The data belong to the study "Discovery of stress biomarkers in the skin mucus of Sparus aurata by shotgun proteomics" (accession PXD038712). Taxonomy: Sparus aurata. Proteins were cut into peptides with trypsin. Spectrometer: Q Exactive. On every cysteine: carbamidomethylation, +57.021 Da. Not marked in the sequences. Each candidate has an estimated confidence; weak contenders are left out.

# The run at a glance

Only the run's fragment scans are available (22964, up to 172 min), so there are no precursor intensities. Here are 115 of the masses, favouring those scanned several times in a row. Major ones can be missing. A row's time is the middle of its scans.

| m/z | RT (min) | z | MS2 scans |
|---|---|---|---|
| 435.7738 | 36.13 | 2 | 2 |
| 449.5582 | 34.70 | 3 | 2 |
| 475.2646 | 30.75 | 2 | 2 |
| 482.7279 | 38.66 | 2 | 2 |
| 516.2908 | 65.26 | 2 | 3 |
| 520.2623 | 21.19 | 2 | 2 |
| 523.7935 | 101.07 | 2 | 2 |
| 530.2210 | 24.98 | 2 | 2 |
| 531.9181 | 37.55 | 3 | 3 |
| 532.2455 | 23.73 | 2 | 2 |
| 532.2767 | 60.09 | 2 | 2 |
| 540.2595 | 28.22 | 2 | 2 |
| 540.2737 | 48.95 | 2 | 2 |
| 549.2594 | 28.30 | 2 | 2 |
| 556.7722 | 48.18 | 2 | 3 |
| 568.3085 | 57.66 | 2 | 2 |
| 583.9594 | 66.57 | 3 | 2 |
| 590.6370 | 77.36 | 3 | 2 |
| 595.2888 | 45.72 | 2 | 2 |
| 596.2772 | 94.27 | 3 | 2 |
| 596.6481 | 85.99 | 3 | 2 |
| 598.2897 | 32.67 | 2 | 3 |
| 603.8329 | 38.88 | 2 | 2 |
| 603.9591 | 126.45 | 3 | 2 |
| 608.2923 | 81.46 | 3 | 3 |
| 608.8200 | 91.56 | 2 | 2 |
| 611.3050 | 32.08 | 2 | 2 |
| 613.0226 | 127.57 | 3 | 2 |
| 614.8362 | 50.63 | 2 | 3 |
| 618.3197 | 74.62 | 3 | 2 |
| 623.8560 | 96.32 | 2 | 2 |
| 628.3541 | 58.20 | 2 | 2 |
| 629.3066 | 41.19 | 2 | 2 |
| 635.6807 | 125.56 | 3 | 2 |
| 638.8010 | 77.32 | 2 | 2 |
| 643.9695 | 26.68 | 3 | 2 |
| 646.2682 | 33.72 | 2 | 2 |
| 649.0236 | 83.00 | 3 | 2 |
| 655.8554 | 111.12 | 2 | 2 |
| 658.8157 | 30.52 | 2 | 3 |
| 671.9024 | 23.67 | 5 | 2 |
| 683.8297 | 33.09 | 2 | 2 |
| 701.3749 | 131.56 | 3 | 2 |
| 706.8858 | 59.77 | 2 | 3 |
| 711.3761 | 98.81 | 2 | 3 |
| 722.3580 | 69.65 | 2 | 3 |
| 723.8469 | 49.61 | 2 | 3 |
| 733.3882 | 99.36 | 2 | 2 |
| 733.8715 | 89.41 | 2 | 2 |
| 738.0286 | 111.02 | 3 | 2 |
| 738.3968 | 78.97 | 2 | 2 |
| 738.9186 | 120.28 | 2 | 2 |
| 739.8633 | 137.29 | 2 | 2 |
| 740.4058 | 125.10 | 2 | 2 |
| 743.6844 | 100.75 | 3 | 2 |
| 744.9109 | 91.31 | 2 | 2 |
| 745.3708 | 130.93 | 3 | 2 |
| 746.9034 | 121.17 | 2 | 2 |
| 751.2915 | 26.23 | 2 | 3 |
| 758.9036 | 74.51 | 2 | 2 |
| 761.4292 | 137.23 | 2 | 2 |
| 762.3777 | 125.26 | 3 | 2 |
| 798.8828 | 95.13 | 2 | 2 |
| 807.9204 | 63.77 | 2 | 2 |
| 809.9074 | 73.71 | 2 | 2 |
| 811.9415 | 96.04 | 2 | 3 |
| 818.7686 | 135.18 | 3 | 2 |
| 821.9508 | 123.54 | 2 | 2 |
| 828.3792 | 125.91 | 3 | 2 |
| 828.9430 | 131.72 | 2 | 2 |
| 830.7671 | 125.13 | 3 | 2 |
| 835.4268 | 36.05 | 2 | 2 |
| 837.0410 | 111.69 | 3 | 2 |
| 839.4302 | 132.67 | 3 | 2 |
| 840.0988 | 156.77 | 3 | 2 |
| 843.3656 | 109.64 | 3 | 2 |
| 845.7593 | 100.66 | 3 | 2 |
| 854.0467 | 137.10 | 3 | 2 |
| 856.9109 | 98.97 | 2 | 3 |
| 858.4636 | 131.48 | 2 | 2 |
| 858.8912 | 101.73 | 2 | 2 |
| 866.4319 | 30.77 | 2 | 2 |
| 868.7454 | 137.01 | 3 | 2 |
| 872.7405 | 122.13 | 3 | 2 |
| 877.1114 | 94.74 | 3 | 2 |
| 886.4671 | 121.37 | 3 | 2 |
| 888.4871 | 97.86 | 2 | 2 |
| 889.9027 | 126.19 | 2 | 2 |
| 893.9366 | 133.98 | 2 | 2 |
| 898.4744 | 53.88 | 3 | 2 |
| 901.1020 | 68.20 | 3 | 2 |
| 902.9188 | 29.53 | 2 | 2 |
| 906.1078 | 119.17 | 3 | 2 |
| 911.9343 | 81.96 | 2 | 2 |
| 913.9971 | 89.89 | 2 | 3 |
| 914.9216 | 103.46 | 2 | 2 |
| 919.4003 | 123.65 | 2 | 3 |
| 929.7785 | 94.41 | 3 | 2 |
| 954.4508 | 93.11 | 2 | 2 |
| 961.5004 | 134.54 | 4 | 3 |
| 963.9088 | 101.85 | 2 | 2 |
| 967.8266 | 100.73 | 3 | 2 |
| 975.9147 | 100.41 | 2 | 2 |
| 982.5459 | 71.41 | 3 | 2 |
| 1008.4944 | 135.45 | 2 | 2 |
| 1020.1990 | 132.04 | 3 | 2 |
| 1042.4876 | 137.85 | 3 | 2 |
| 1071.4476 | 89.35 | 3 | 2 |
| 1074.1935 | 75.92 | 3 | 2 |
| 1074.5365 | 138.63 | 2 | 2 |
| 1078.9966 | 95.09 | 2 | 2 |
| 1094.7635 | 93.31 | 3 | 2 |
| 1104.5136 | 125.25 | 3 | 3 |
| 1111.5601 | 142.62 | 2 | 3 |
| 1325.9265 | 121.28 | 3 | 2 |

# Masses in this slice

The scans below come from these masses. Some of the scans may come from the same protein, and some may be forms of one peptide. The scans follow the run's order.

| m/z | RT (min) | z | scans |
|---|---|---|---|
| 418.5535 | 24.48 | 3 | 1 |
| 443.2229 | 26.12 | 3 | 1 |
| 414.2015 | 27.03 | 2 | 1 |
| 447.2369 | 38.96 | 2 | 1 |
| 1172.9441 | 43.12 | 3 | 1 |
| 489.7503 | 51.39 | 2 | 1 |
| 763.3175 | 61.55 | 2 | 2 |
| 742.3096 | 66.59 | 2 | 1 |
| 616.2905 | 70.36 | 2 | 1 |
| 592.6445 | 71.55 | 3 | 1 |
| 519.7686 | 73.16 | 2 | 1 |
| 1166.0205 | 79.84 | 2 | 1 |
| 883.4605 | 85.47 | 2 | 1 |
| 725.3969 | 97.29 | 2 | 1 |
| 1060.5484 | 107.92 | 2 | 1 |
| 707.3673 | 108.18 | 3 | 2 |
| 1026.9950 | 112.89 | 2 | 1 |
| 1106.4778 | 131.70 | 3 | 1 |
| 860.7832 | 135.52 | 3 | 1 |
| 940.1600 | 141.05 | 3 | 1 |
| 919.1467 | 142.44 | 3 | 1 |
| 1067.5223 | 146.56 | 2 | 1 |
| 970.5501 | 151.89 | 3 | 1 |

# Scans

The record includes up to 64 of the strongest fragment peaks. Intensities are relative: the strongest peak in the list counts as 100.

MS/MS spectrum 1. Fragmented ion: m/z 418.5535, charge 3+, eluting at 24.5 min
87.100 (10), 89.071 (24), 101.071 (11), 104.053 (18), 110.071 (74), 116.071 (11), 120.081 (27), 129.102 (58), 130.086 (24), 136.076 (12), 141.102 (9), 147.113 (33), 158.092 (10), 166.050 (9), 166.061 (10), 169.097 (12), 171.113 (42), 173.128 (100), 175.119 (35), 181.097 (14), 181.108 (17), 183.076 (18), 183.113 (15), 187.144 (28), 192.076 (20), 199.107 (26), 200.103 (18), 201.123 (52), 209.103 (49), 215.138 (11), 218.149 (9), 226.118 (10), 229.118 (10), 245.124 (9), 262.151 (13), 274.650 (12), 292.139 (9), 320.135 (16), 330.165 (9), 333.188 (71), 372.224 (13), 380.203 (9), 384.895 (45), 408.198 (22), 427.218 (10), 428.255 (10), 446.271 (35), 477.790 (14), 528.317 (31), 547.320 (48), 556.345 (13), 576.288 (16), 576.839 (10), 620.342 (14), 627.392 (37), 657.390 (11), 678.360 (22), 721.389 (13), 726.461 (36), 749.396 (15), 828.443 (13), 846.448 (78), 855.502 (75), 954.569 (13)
Peak identities: 175.12: y1 +R, 262.15: y2 +S, 333.19: y3 +A, 446.27: y4 +L, 547.32: y5 +T, 678.36: y6 +M, 749.40: y7 +A, 846.45: y8 +P, 200.10: b2 +AQ, 408.20: b4 +AH, 576.29: b6 +PA, 158.09: y1-NH3, 245.12: y2-NH3, 828.44: y8-H2O, 183.08: b2-NH3, 380.20: a4, 101.07: Q immonium, 104.05: M immonium, 110.07: H immonium
Sequence: AQAHPAMTLASR, 0.99
Likely interfering peptide: TPTVEVVRPQK [z=3] - 147.11: y1, 199.11: b2, 372.22: y3, 627.39: y5, 726.46: y6, 855.50: y7, 954.57: y8

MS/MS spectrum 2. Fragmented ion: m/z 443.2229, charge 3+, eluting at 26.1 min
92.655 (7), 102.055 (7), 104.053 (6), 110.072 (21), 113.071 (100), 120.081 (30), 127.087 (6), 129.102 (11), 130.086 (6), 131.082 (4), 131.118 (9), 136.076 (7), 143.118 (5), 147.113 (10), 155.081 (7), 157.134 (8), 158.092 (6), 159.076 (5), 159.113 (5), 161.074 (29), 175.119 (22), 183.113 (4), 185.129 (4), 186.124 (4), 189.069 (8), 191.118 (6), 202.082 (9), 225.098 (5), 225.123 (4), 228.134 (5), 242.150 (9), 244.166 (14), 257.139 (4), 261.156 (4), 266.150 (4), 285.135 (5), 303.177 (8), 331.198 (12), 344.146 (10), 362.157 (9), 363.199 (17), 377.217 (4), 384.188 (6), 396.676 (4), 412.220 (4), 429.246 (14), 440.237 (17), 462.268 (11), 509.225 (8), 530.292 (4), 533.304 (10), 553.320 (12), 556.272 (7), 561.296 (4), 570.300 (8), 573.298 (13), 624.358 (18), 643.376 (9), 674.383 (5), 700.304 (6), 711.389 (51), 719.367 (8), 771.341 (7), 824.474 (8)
Peak identities: 175.12: y1 +R, 303.18: y2 +Q, 440.24: y3 +H, 553.32: y4 +I, 624.36: y5 +A, 711.39: y6 +S, 824.47: y7 +L, 570.30: y11++, 189.07: b2 +GM, 158.09: y1-NH3, 561.30: y11-H2O++, 161.07: a2, 202.08: internal-GGS, 104.05: M immonium, 110.07: H immonium
Sequence: GMGGSNLSAIHQR, 0.99

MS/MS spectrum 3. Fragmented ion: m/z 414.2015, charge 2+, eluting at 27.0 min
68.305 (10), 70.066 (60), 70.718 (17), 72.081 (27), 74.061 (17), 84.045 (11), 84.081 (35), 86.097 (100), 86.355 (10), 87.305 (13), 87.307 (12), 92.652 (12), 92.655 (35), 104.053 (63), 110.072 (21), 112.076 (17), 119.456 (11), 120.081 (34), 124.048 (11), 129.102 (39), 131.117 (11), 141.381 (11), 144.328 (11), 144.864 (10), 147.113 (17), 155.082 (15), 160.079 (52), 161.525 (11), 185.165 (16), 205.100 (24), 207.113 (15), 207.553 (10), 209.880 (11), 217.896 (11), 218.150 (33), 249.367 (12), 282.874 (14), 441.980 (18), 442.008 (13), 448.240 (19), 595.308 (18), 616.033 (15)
Peak identities: 147.11: y1 +K, 218.15: y2 +A, 448.24: y4 +TE, 595.31: y5 +F, 129.10: y1-H2O, 205.10: a2, 74.06: T immonium, 84.05: E-H2O immonium, 84.08: K-NH3 immonium, 104.05: M immonium, 120.08: F immonium
Sequence: MTFTEAK, 0.95

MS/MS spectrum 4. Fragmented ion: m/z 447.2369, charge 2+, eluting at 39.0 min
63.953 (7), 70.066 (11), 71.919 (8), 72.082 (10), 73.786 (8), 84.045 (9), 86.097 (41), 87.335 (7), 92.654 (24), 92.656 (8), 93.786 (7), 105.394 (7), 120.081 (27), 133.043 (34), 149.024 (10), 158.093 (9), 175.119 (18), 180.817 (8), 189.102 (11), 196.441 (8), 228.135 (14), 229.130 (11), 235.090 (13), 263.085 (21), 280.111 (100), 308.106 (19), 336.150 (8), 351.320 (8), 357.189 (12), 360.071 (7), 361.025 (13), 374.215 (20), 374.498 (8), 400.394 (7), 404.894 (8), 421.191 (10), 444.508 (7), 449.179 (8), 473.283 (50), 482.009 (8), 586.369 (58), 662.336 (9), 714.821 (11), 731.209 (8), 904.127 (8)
Peak identities: 175.12: y1 +R, 374.22: y3 +QA, 473.28: y4 +V, 586.37: y5 +I, 308.11: b2 +CF, 421.19: b3 +I, 158.09: y1-NH3, 229.13: y2-NH3, 357.19: y3-NH3, 133.04: a1, 280.11: a2, 228.14: internal-VQ, 72.08: V immonium, 84.05: Q-NH3 immonium, 86.10: L/I immonium, 120.08: F immonium
Sequence: CFIVQAR, 0.98

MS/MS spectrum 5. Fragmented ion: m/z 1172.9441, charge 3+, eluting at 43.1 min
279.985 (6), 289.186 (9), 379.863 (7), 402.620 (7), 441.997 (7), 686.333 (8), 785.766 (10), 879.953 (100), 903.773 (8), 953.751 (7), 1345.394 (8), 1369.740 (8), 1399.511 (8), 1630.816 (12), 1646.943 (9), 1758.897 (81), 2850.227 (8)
Peak identities: none made
Sequence: not identified

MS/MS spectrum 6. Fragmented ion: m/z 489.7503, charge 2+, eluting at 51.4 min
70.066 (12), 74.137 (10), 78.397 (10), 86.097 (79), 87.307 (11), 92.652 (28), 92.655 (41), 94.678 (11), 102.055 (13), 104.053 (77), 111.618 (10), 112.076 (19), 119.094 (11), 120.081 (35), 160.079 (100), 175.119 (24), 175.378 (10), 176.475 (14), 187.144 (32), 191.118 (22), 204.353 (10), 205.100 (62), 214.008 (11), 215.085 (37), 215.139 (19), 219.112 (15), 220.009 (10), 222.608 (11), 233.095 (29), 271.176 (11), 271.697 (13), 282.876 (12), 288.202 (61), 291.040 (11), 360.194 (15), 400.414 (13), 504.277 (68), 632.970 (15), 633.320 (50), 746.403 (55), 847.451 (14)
Peak identities: 175.12: y1 +R, 288.20: y2 +L, 504.28: y4 +SE, 633.32: y5 +E, 746.40: y6 +L, 847.45: y7 +T, 233.10: b2 +MT, 271.18: y2-NH3, 215.09: b2-H2O, 205.10: a2, 187.14: internal-TL-CO, 215.14: internal-TL, 86.10: L/I immonium, 102.06: E immonium, 104.05: M immonium
Sequence: MTLESELR, 0.99

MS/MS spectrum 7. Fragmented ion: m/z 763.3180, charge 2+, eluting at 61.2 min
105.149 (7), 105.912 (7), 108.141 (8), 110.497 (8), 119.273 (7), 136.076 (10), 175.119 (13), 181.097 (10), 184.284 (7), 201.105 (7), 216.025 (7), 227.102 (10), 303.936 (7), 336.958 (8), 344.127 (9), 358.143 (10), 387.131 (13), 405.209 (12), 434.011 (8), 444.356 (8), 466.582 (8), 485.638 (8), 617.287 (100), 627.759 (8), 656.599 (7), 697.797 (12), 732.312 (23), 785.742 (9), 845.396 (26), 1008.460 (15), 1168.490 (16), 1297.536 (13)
Peak identities: 175.12: y1 +R, 405.21: y3 +TE, 617.29: y5 +PD, 732.31: y6 +D, 845.40: y7 +L, 1008.46: y8 +Y, 1168.49: y9 +C, 1297.54: y10 +E, 697.80: y11++ +P, 358.14: b3 +MPE, 201.11: a2, 227.10: internal-PE, 387.13: internal-PEC, 136.08: Y immonium
Sequence: MPECYLDPDTER, 0.99

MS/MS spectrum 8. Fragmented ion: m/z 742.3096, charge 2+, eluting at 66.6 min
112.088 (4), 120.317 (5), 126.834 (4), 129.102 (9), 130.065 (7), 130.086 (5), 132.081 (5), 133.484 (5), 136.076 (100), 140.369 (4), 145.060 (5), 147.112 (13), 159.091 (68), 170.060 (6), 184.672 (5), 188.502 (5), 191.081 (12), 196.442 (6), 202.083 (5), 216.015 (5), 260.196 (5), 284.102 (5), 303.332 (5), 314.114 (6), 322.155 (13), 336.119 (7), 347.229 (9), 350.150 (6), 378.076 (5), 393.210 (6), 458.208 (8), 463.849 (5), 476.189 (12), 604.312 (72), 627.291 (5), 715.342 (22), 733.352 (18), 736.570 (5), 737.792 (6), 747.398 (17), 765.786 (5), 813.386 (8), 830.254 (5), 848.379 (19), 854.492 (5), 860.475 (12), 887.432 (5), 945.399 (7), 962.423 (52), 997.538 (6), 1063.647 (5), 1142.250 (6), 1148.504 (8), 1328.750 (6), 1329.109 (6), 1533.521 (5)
Peak identities: 147.11: y1 +K, 260.20: y2 +L, 347.23: y3 +S, 604.31: y5 +PC, 733.35: y6 +E, 848.38: y7 +D, 962.42: y8 +N, 1148.50: y9 +W, 336.12: b3 +GDY, 129.10: y1-H2O, 130.09: y1-NH3, 715.34: y6-H2O, 945.40: y8-NH3, 145.06: a2, 322.16: internal-YW-CO, 350.15: internal-YW, 458.21: internal-PCSL, 136.08: Y immonium, 159.09: W immonium
Sequence: GDYWNDEPCSLK, 0.99

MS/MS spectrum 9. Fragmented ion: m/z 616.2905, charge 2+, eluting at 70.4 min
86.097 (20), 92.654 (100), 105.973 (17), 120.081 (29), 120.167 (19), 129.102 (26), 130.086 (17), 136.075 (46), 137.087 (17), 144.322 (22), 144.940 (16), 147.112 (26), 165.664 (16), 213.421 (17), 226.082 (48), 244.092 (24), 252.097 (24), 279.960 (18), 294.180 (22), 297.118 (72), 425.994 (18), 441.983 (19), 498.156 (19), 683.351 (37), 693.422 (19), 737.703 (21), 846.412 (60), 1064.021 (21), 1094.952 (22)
Peak identities: 147.11: y1 +K, 294.18: y2 +F, 683.35: y5 +NQF, 846.41: y6 +Y, 244.09: b2 +EN, 129.10: y1-H2O, 130.09: y1-NH3, 226.08: b2-H2O, 297.12: b3-H2O, 120.08: F immonium, 136.08: Y immonium
Sequence: ENAAYNQFFK, 0.99

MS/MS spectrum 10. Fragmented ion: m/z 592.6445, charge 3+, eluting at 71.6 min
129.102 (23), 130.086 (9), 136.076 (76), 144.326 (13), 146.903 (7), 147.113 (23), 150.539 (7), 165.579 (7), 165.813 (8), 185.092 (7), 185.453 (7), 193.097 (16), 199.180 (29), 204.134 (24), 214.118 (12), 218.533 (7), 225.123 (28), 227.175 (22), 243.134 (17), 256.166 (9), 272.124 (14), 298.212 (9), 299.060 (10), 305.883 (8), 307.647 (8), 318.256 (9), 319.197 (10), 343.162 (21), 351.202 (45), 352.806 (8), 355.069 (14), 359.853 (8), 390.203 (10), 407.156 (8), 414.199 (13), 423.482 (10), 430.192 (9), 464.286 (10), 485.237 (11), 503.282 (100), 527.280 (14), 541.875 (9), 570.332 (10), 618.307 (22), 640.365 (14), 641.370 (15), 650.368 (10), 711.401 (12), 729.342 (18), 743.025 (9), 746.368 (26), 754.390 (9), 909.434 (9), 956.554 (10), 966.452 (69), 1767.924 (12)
Peak identities: 147.11: y1 +K, 319.20: y3 +TA, 503.28: y5 +PS, 618.31: y6 +D, 746.37: y7 +Q, 909.43: y8 +Y, 966.45: y9 +G, 227.18: b2 +LL, 298.21: b3 +A, 640.37: b7, 711.40: b8 +A, 129.10: y1-H2O, 130.09: y1-NH3, 729.34: y7-NH3, 199.18: a2, 185.09: internal-PS, 214.12: internal-AAA, 256.17: internal-LAA, 272.12: internal-AAE, 343.16: internal-AAEA, 407.16: internal-YQD, 136.08: Y immonium
Sequence: LLAAEAAAVGYQDPSTAK, 0.99

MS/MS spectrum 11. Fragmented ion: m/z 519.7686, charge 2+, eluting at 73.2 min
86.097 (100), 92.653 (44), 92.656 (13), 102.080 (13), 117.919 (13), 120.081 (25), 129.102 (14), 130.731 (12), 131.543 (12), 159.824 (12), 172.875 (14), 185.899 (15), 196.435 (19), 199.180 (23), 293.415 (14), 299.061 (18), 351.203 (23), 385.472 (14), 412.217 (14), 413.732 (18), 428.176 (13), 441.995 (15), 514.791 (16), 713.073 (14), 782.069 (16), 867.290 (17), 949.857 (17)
Peak identities: 351.20: y3 +FGK, 129.10: y1-H2O, 120.08: F immonium
Sequence: KEM(+15.99)PSVFGK, 0.40

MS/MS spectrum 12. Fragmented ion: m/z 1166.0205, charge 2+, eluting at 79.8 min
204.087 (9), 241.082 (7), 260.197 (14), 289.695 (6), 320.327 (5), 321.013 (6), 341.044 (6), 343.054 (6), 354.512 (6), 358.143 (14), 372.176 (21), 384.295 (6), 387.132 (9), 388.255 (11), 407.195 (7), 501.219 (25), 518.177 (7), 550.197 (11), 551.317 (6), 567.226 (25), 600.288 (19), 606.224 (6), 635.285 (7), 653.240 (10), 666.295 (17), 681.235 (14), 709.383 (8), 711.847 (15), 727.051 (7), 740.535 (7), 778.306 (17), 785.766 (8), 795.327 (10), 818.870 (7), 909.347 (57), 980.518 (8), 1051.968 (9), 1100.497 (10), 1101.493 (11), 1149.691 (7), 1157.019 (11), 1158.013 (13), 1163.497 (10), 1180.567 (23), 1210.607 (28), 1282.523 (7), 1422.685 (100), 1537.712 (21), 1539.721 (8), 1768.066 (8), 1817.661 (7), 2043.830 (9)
Against scan 7, the neutral mass is about 805.40 Da heavier. Recurring here: scan 7's b3. Shifted by that mass, divided by the ion's charge: that scan's y1 to 980.52 (y9 here), y3 to 1210.61 (y11 here), y5 to 1422.69 (y13 here), y6 to 1537.71 (y14 here), y11++ to 1100.50 (y19++ here).
Peak identities: 260.20: y2 +LK, 388.26: y4 +GA, 551.32: y5 +Y, 709.38: y7 +AS, 980.52: y9 +RD, 1210.61: y11 +TE, 1422.69: y13 +PD, 711.85: y13++, 1537.71: y14 +D, 1051.97: y18++, 1100.50: y19++ +P, 358.14: b3 +MPE, 518.18: b4 +C, 681.24: b5 +Y, 909.35: b7 +LD, 653.24: a5, 1157.02: p-H2O++, 387.13: internal-PEC, 550.20: internal-PECY, 778.31: internal-PECYLD
Sequence: MPECYLDPDTERDASYGALK, 0.99

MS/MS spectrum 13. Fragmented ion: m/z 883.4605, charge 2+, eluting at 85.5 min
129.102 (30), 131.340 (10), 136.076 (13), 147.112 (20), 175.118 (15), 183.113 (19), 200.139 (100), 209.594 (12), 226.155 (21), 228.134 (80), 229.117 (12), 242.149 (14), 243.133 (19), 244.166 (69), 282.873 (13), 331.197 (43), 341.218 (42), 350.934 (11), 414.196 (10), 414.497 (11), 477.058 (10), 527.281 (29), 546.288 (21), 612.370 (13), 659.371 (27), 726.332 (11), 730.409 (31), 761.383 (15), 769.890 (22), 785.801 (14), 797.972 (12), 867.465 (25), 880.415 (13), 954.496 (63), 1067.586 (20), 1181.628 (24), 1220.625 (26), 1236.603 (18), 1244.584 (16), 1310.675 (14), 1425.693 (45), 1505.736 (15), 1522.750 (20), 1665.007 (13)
Peak identities: 147.11: y1 +K, 244.17: y2 +P, 331.20: y3 +S, 546.29: y5 +SQ, 659.37: y6 +L, 730.41: y7 +A, 867.47: y8 +H, 954.50: y9 +S, 1067.59: y10 +L, 1181.63: y11 +N, 1310.68: y12 +E, 1425.69: y13 +D, 769.89: y14++ +L, 228.13: b2 +NL, 341.22: b3 +L, 1220.63: b11, 1522.75: b14 +SQS, 129.10: y1-H2O, 226.16: y2-H2O, 761.38: y14-NH3++, 1505.74: b14-NH3, 200.14: a2, 229.12: internal-LD
Sequence: NLLDENLSHALSQSPK, 0.99

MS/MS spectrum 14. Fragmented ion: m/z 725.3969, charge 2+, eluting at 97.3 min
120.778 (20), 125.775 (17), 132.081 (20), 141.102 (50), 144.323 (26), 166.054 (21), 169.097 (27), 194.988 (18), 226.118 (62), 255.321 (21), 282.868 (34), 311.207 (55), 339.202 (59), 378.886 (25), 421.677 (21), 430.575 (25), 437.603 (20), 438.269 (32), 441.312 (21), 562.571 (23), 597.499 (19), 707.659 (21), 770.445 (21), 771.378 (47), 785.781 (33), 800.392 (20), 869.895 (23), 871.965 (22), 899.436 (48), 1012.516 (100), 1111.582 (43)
Peak identities: 771.38: y7, 899.44: y8 +Q, 1012.52: y9 +L, 1111.58: y10 +V, 169.10: b2 +PA, 226.12: b3 +G, 339.20: b4 +L, 438.27: b5 +V, 141.10: a2, 311.21: a4
Sequence: PAGLVLQYGTAGFR, 0.90

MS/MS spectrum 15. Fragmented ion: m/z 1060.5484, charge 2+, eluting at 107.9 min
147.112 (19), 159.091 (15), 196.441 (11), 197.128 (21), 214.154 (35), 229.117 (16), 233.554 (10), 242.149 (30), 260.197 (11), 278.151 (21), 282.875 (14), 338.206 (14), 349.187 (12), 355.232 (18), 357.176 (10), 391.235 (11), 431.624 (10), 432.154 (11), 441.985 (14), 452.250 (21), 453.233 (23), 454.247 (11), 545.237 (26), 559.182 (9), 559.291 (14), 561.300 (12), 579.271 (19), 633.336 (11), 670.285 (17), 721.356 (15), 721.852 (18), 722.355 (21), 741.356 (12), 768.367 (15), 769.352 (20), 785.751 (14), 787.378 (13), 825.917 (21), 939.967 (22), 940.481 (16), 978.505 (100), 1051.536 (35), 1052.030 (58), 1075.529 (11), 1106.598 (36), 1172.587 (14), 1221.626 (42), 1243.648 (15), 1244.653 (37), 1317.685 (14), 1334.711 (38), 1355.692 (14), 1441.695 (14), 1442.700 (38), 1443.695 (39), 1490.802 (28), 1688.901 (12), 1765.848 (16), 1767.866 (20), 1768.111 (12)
Peak identities: 147.11: y1 +K, 278.15: y2 +M, 391.24: y3 +L, 633.34: y5 +NQ, 978.51: y8 +PTF, 1106.60: y9 +K, 1221.63: y10 +D, 1334.71: y11 +L, 1490.80: y13 +GV, 825.92: y14++ +C, 1765.85: y15 +D, 939.97: y16++ +L, 242.15: b2 +QL, 355.23: b3 +L, 1317.69: y11-NH3, 338.21: b3-NH3, 452.25: b4-H2O, 453.23: b4-NH3, 670.29: b6-NH3, 768.37: b7-H2O, 769.35: b7-NH3, 214.15: a2, 1051.54: p-H2O++, 1052.03: p-NH3++, 229.12: internal-LD, 432.15: internal-DCGV
Sequence: QLLDCGVLDKPTFNQLMK, 0.99

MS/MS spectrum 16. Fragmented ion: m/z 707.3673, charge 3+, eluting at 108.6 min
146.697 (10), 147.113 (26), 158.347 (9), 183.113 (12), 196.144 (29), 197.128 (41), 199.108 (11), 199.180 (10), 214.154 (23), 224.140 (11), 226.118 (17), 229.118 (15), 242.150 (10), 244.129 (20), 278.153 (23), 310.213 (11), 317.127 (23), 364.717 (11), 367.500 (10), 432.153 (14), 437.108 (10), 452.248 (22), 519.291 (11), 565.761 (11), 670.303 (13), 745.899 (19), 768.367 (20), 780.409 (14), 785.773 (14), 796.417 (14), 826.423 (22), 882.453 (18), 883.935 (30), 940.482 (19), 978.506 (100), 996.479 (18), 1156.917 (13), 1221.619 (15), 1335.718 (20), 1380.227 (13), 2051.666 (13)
Same neutral mass as scan 15, at another charge. Shared peaks include scan 15's b2, y1, y2, y8 and y10.
Peak identities: 147.11: y1 +K, 278.15: y2 +M, 519.29: y4 +QL, 780.41: y6 +FN, 978.51: y8 +PT, 1221.62: y10 +DK, 745.90: y13++ +GVL, 242.15: b2 +QL, 224.14: b2-H2O, 452.25: b4-H2O, 768.37: b7-H2O, 996.48: b9-H2O, 214.15: a2, 199.11: internal-PT, 229.12: internal-LD, 244.13: internal-DK, 317.13: internal-CGV, 432.15: internal-DCGV
Sequence: QLLDCGVLDKPTFNQLMK, 0.90

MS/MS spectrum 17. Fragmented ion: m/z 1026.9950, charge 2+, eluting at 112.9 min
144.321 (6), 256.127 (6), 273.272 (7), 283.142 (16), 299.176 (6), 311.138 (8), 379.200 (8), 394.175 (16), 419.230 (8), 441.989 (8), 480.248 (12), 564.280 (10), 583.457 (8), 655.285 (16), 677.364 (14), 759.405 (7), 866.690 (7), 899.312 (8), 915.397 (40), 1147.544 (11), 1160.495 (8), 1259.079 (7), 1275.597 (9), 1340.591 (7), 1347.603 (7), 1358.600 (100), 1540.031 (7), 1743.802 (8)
Peak identities: 655.29: y5, 915.40: y7 +PY, 1160.50: y10 +GST, 1358.60: y12 +PT, 311.14: b2 +YF, 1340.59: y12-H2O, 394.18: b3-H2O, 564.28: b5-H2O, 677.36: b6-H2O, 283.14: a2, 256.13: internal-PTG, 419.23: internal-FTLG
Sequence: YFTLGLPTGSTPYGCYQK, 0.90

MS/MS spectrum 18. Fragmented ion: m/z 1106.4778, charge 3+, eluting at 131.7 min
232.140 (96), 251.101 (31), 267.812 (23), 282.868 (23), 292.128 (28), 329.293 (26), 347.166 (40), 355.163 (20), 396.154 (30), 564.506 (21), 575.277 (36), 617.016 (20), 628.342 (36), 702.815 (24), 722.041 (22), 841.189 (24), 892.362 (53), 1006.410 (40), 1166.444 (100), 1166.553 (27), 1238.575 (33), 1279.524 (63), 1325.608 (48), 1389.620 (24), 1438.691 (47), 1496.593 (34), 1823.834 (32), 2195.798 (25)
Peak identities: 232.14: y2 +GR, 347.17: y3 +D, 575.28: y5 +LD, 892.36: y8 +SDD, 1006.41: y9 +N, 1166.44: y10 +C, 1279.52: y11 +I, 251.10: b2 +YS, 396.15: b3-H2O, 292.13: internal-YQ
Sequence: YSYQNTVNSHLWESLTDICNSDDLDDGR, 0.90

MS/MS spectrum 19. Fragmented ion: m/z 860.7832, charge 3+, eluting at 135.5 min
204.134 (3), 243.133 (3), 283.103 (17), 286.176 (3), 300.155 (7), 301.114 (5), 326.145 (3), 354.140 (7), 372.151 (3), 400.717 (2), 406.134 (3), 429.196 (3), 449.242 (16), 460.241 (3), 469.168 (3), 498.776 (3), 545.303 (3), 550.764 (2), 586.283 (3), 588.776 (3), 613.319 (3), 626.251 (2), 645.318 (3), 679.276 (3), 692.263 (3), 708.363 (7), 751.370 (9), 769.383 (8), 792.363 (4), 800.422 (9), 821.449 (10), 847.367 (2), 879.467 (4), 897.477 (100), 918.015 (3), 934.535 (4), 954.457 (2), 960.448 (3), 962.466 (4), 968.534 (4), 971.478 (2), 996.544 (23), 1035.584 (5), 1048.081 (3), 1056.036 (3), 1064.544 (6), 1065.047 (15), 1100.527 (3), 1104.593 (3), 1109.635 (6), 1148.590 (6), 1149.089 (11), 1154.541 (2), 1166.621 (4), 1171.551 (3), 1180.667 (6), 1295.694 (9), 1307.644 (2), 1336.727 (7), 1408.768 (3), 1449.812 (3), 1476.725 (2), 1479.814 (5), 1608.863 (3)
Peak identities: 460.24: y4, 800.42: y7 +PSR, 400.72: y7++, 897.48: y8 +P, 449.24: y8++, 996.54: y9 +V, 498.78: y9++, 1109.64: y10 +I, 1180.67: y11 +A, 1295.69: y12 +D, 1408.77: y13 +L, 1479.81: y14 +A, 1608.86: y15 +E, 918.02: y17++ +LL, 968.53: y18++ +T, 1104.59: y21++ +NGT, 301.11: b3 +EGN, 372.15: b4 +A, 971.48: b10, 1100.53: b11 +E, 1171.55: b12 +A, 879.47: y8-H2O, 283.10: b3-H2O, 354.14: b4-H2O, 469.17: b5-NH3, 626.25: b7-H2O, 954.46: b10-NH3, 1154.54: b12-NH3, 243.13: internal-LE, 300.16: internal-ALD, 429.20: internal-EALD
Sequence: EGNANGTTLLEALDAIVPPSRPTDK isolated at M+1, 0.90

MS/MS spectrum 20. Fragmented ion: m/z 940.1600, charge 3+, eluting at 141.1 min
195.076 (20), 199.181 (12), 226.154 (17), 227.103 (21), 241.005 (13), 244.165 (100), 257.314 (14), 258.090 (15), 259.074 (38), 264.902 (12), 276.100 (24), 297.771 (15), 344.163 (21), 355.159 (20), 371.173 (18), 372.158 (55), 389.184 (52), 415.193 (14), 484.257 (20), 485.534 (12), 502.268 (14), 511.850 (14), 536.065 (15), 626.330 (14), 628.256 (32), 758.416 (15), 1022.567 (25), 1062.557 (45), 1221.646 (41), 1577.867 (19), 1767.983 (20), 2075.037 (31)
Peak identities: 244.17: y2 +PK, 1022.57: y10, 1221.65: y12 +AQ, 276.10: b2 +QM(+15.99), 389.18: b3 +L, 502.27: b4 +L, 226.15: y2-H2O, 258.09: b2-H2O, 259.07: b2-NH3, 371.17: b3-H2O, 372.16: b3-NH3, 484.26: b4-H2O, 227.10: internal-PE, 355.16: internal-PEQ, 628.26: internal-PEQSAD
Sequence: QM(+15.99)LLPEQSADLLLEAQAATGHIIDPK, 0.60

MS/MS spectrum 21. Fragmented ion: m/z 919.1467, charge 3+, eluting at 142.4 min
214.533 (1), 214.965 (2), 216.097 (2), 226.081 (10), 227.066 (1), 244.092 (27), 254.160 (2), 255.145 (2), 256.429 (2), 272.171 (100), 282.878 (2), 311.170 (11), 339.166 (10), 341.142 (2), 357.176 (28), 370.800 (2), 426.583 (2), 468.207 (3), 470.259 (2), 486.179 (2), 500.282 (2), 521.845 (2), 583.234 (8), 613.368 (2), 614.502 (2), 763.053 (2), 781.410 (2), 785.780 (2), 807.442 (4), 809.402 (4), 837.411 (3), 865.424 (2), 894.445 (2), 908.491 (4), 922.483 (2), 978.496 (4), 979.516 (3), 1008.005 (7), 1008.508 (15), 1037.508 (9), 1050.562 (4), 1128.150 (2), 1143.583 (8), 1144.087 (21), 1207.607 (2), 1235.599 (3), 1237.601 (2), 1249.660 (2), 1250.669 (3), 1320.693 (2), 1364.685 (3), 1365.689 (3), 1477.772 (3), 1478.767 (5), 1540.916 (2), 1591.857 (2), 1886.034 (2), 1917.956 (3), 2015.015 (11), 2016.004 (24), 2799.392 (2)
Peak identities: 272.17: y2 +PR, 500.28: y4 +ID, 613.37: y5 +I, 807.44: y7 +GH, 908.49: y8 +T, 1050.56: y10 +AA, 1249.66: y12 +AQ, 1364.69: y13 +D, 1477.77: y14 +L, 1143.58: y22++, 244.09: b2 +EN, 357.18: b3 +L, 470.26: b4 +L, 254.16: y2-H2O, 255.15: y2-NH3, 226.08: b2-H2O, 227.07: b2-NH3, 339.17: b3-H2O, 216.10: a2, 468.21: internal-PPDSA, 486.18: internal-PDSAD, 583.23: internal-PPDSAD, 1144.09: y22++ isotope, 1250.67: y12 isotope, 1365.69: y13 isotope, 1478.77: y14 isotope
Sequence: ENLLPPDSADLLLDAQAATGHIIDPR, 0.99

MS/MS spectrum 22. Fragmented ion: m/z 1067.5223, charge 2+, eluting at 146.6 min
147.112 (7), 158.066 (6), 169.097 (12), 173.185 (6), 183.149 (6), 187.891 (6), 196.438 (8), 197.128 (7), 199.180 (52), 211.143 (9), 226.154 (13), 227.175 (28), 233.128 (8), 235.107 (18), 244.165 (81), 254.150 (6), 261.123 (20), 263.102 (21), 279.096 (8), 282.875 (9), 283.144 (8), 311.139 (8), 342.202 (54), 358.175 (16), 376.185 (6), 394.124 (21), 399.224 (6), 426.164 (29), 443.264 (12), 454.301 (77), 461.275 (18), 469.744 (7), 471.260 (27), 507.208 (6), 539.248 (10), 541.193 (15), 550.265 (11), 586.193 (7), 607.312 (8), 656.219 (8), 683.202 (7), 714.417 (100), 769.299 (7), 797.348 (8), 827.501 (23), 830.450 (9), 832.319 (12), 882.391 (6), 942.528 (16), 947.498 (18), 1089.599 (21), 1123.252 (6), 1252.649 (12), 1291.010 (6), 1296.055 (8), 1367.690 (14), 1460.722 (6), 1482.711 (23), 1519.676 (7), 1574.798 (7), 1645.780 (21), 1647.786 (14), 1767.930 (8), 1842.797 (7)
Peak identities: 147.11: y1 +K, 244.17: y2 +P, 454.30: y4 +PL, 714.42: y6 +PY, 827.50: y7 +I, 942.53: y8 +D, 1089.60: y9 +F, 1252.65: y10 +Y, 1367.69: y11 +D, 1482.71: y12 +D, 1645.78: y13 +Y, 227.18: b2 +LL, 342.20: b3 +D, 882.39: b7, 226.15: y2-H2O, 471.26: b4-H2O, 199.18: a2, 183.15: internal-IP-CO, 211.14: internal-IP, 233.13: internal-PY-CO, 235.11: internal-DF-CO, 261.12: internal-PY, 263.10: internal-DF, 279.10: internal-YD, 283.14: internal-FY-CO, 311.14: internal-FY, 358.18: internal-PYP, 376.19: internal-LDF, 394.12: internal-YDD, 426.16: internal-DFY, 539.25: internal-LDFY, 541.19: internal-DFYD
Sequence: LLDFYDDYFDIPYPLPK, 0.99

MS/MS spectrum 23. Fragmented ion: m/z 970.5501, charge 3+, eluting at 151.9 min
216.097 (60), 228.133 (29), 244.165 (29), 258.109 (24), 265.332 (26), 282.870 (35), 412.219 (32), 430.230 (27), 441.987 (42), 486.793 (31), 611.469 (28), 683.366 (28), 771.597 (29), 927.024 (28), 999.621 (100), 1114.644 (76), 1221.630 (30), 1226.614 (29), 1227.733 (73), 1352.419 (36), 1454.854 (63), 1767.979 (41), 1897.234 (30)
Peak identities: 244.17: y2 +PK, 999.62: y9, 1114.64: y10 +D, 1227.73: y11 +L, 1454.85: y14 +GGI, 216.10: b2 +NT, 430.23: b4 +TL, 412.22: b4-H2O, 228.13: internal-GGI, 258.11: internal-QE
Sequence: NTTLRLLQ(+0.98)AQESVGGILDPVLSVFLPK, 0.35 / NTTLRLLQAQ(+0.98)ESVGGILDPVLSVFLPK, 0.35 / NTTLRLLQAQESVGGILDPVLSVFLPK isolated at M+1, 0.15
A deamidated peptide is hard to tell from a heavier isotope of the unmodified one.

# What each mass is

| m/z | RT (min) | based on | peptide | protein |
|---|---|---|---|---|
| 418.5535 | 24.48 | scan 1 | AQAHPAMTLASR | Si:ch211-210b2.2 (A0A671TIB5) |
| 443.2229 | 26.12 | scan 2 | GMGGSNLSAIHQR | Desmoplakin b (A0A671W225) |
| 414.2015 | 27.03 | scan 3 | MTFTEAK | Desmoplakin b (A0A671W225) |
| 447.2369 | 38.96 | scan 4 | CFIVQAR | Galactose-specific lectin nattectin-like (A0A671YZV5) |
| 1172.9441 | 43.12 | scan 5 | unknown | - |
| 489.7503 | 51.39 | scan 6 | MTLESELR | Desmoplakin b (A0A671W225) |
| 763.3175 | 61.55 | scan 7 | MPECYLDPDTER | Desmoplakin b (A0A671W225) |
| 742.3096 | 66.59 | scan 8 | GDYWNDEPCSLK | a variant or close relative of Galactose-specific lectin nattectin-like (A0A671YZV5) |
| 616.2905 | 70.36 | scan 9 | ENAAYNQFFK | Desmoplakin b (A0A671W225) |
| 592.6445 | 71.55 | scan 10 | LLAAEAAAVGYQDPSTAK | Desmoplakin b (A0A671W225) |
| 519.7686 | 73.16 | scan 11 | KEM(+15.99)PSVFGK (only a guess) | EHD1, if the peptide is right |
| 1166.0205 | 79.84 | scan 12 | MPECYLDPDTERDASYGALK | Desmoplakin b (A0A671W225) |
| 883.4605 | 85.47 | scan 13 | NLLDENLSHALSQSPK | Desmoplakin b (A0A671W225) |
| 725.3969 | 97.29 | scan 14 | PAGLVLQYGTAGFR | PGM3 |
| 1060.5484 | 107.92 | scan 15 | QLLDCGVLDKPTFNQLMK | Desmoplakin b (A0A671W225) |
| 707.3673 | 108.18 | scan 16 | QLLDCGVLDKPTFNQLMK | Desmoplakin b (A0A671W225) |
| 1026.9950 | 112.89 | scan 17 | YFTLGLPTGSTPYGCYQK | a variant or close relative of GNPDA1 |
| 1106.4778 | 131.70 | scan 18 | YSYQNTVNSHLWESLTDICNSDDLDDGR | ERAP1 |
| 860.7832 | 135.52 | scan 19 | EGNANGTTLLEALDAIVPPSRPTDK isolated at M+1 | Elongation factor 1-alpha (A0A671YVJ2) |
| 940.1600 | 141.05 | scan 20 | QM(+15.99)LLPEQSADLLLEAQAATGHIIDPK (uncertain) | Desmoplakin b (A0A671W225), if the peptide is right |
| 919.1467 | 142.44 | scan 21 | ENLLPPDSADLLLDAQAATGHIIDPR | Desmoplakin b (A0A671W225) |
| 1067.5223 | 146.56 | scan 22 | LLDFYDDYFDIPYPLPK | ERAP1 |
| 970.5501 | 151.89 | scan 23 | NTTLRLLQ(+0.98)AQESVGGILDPVLSVFLPK (uncertain) | Desmoplakin b (A0A671W225) |

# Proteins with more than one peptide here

- Scans 2, 3, 6, 7, 9, 10, 12, 13, 15, 16, 21 and 23: 11 peptides of Desmoplakin b (LOC115591463, A0A671W225). These scans cover residues 99-111, 400-409, 1337-1344, 1519-1525, 1527-1552, 1609-1635, 2062-2079, 2198-2215, 2384-2403 and 2614-2629 of its 4676 residues. Scan 20 may belong here too.
- Scans 4 and 8: 2 peptides of Galactose-specific lectin nattectin-like (LOC115585363, A0A671YZV5) or of its close relatives.
- Scans 18 and 22: 2 peptides of Aminopeptidase (ERAP1, A0A671WWM2). These scans cover residues 278-294 and 457-484 of its 940 residues.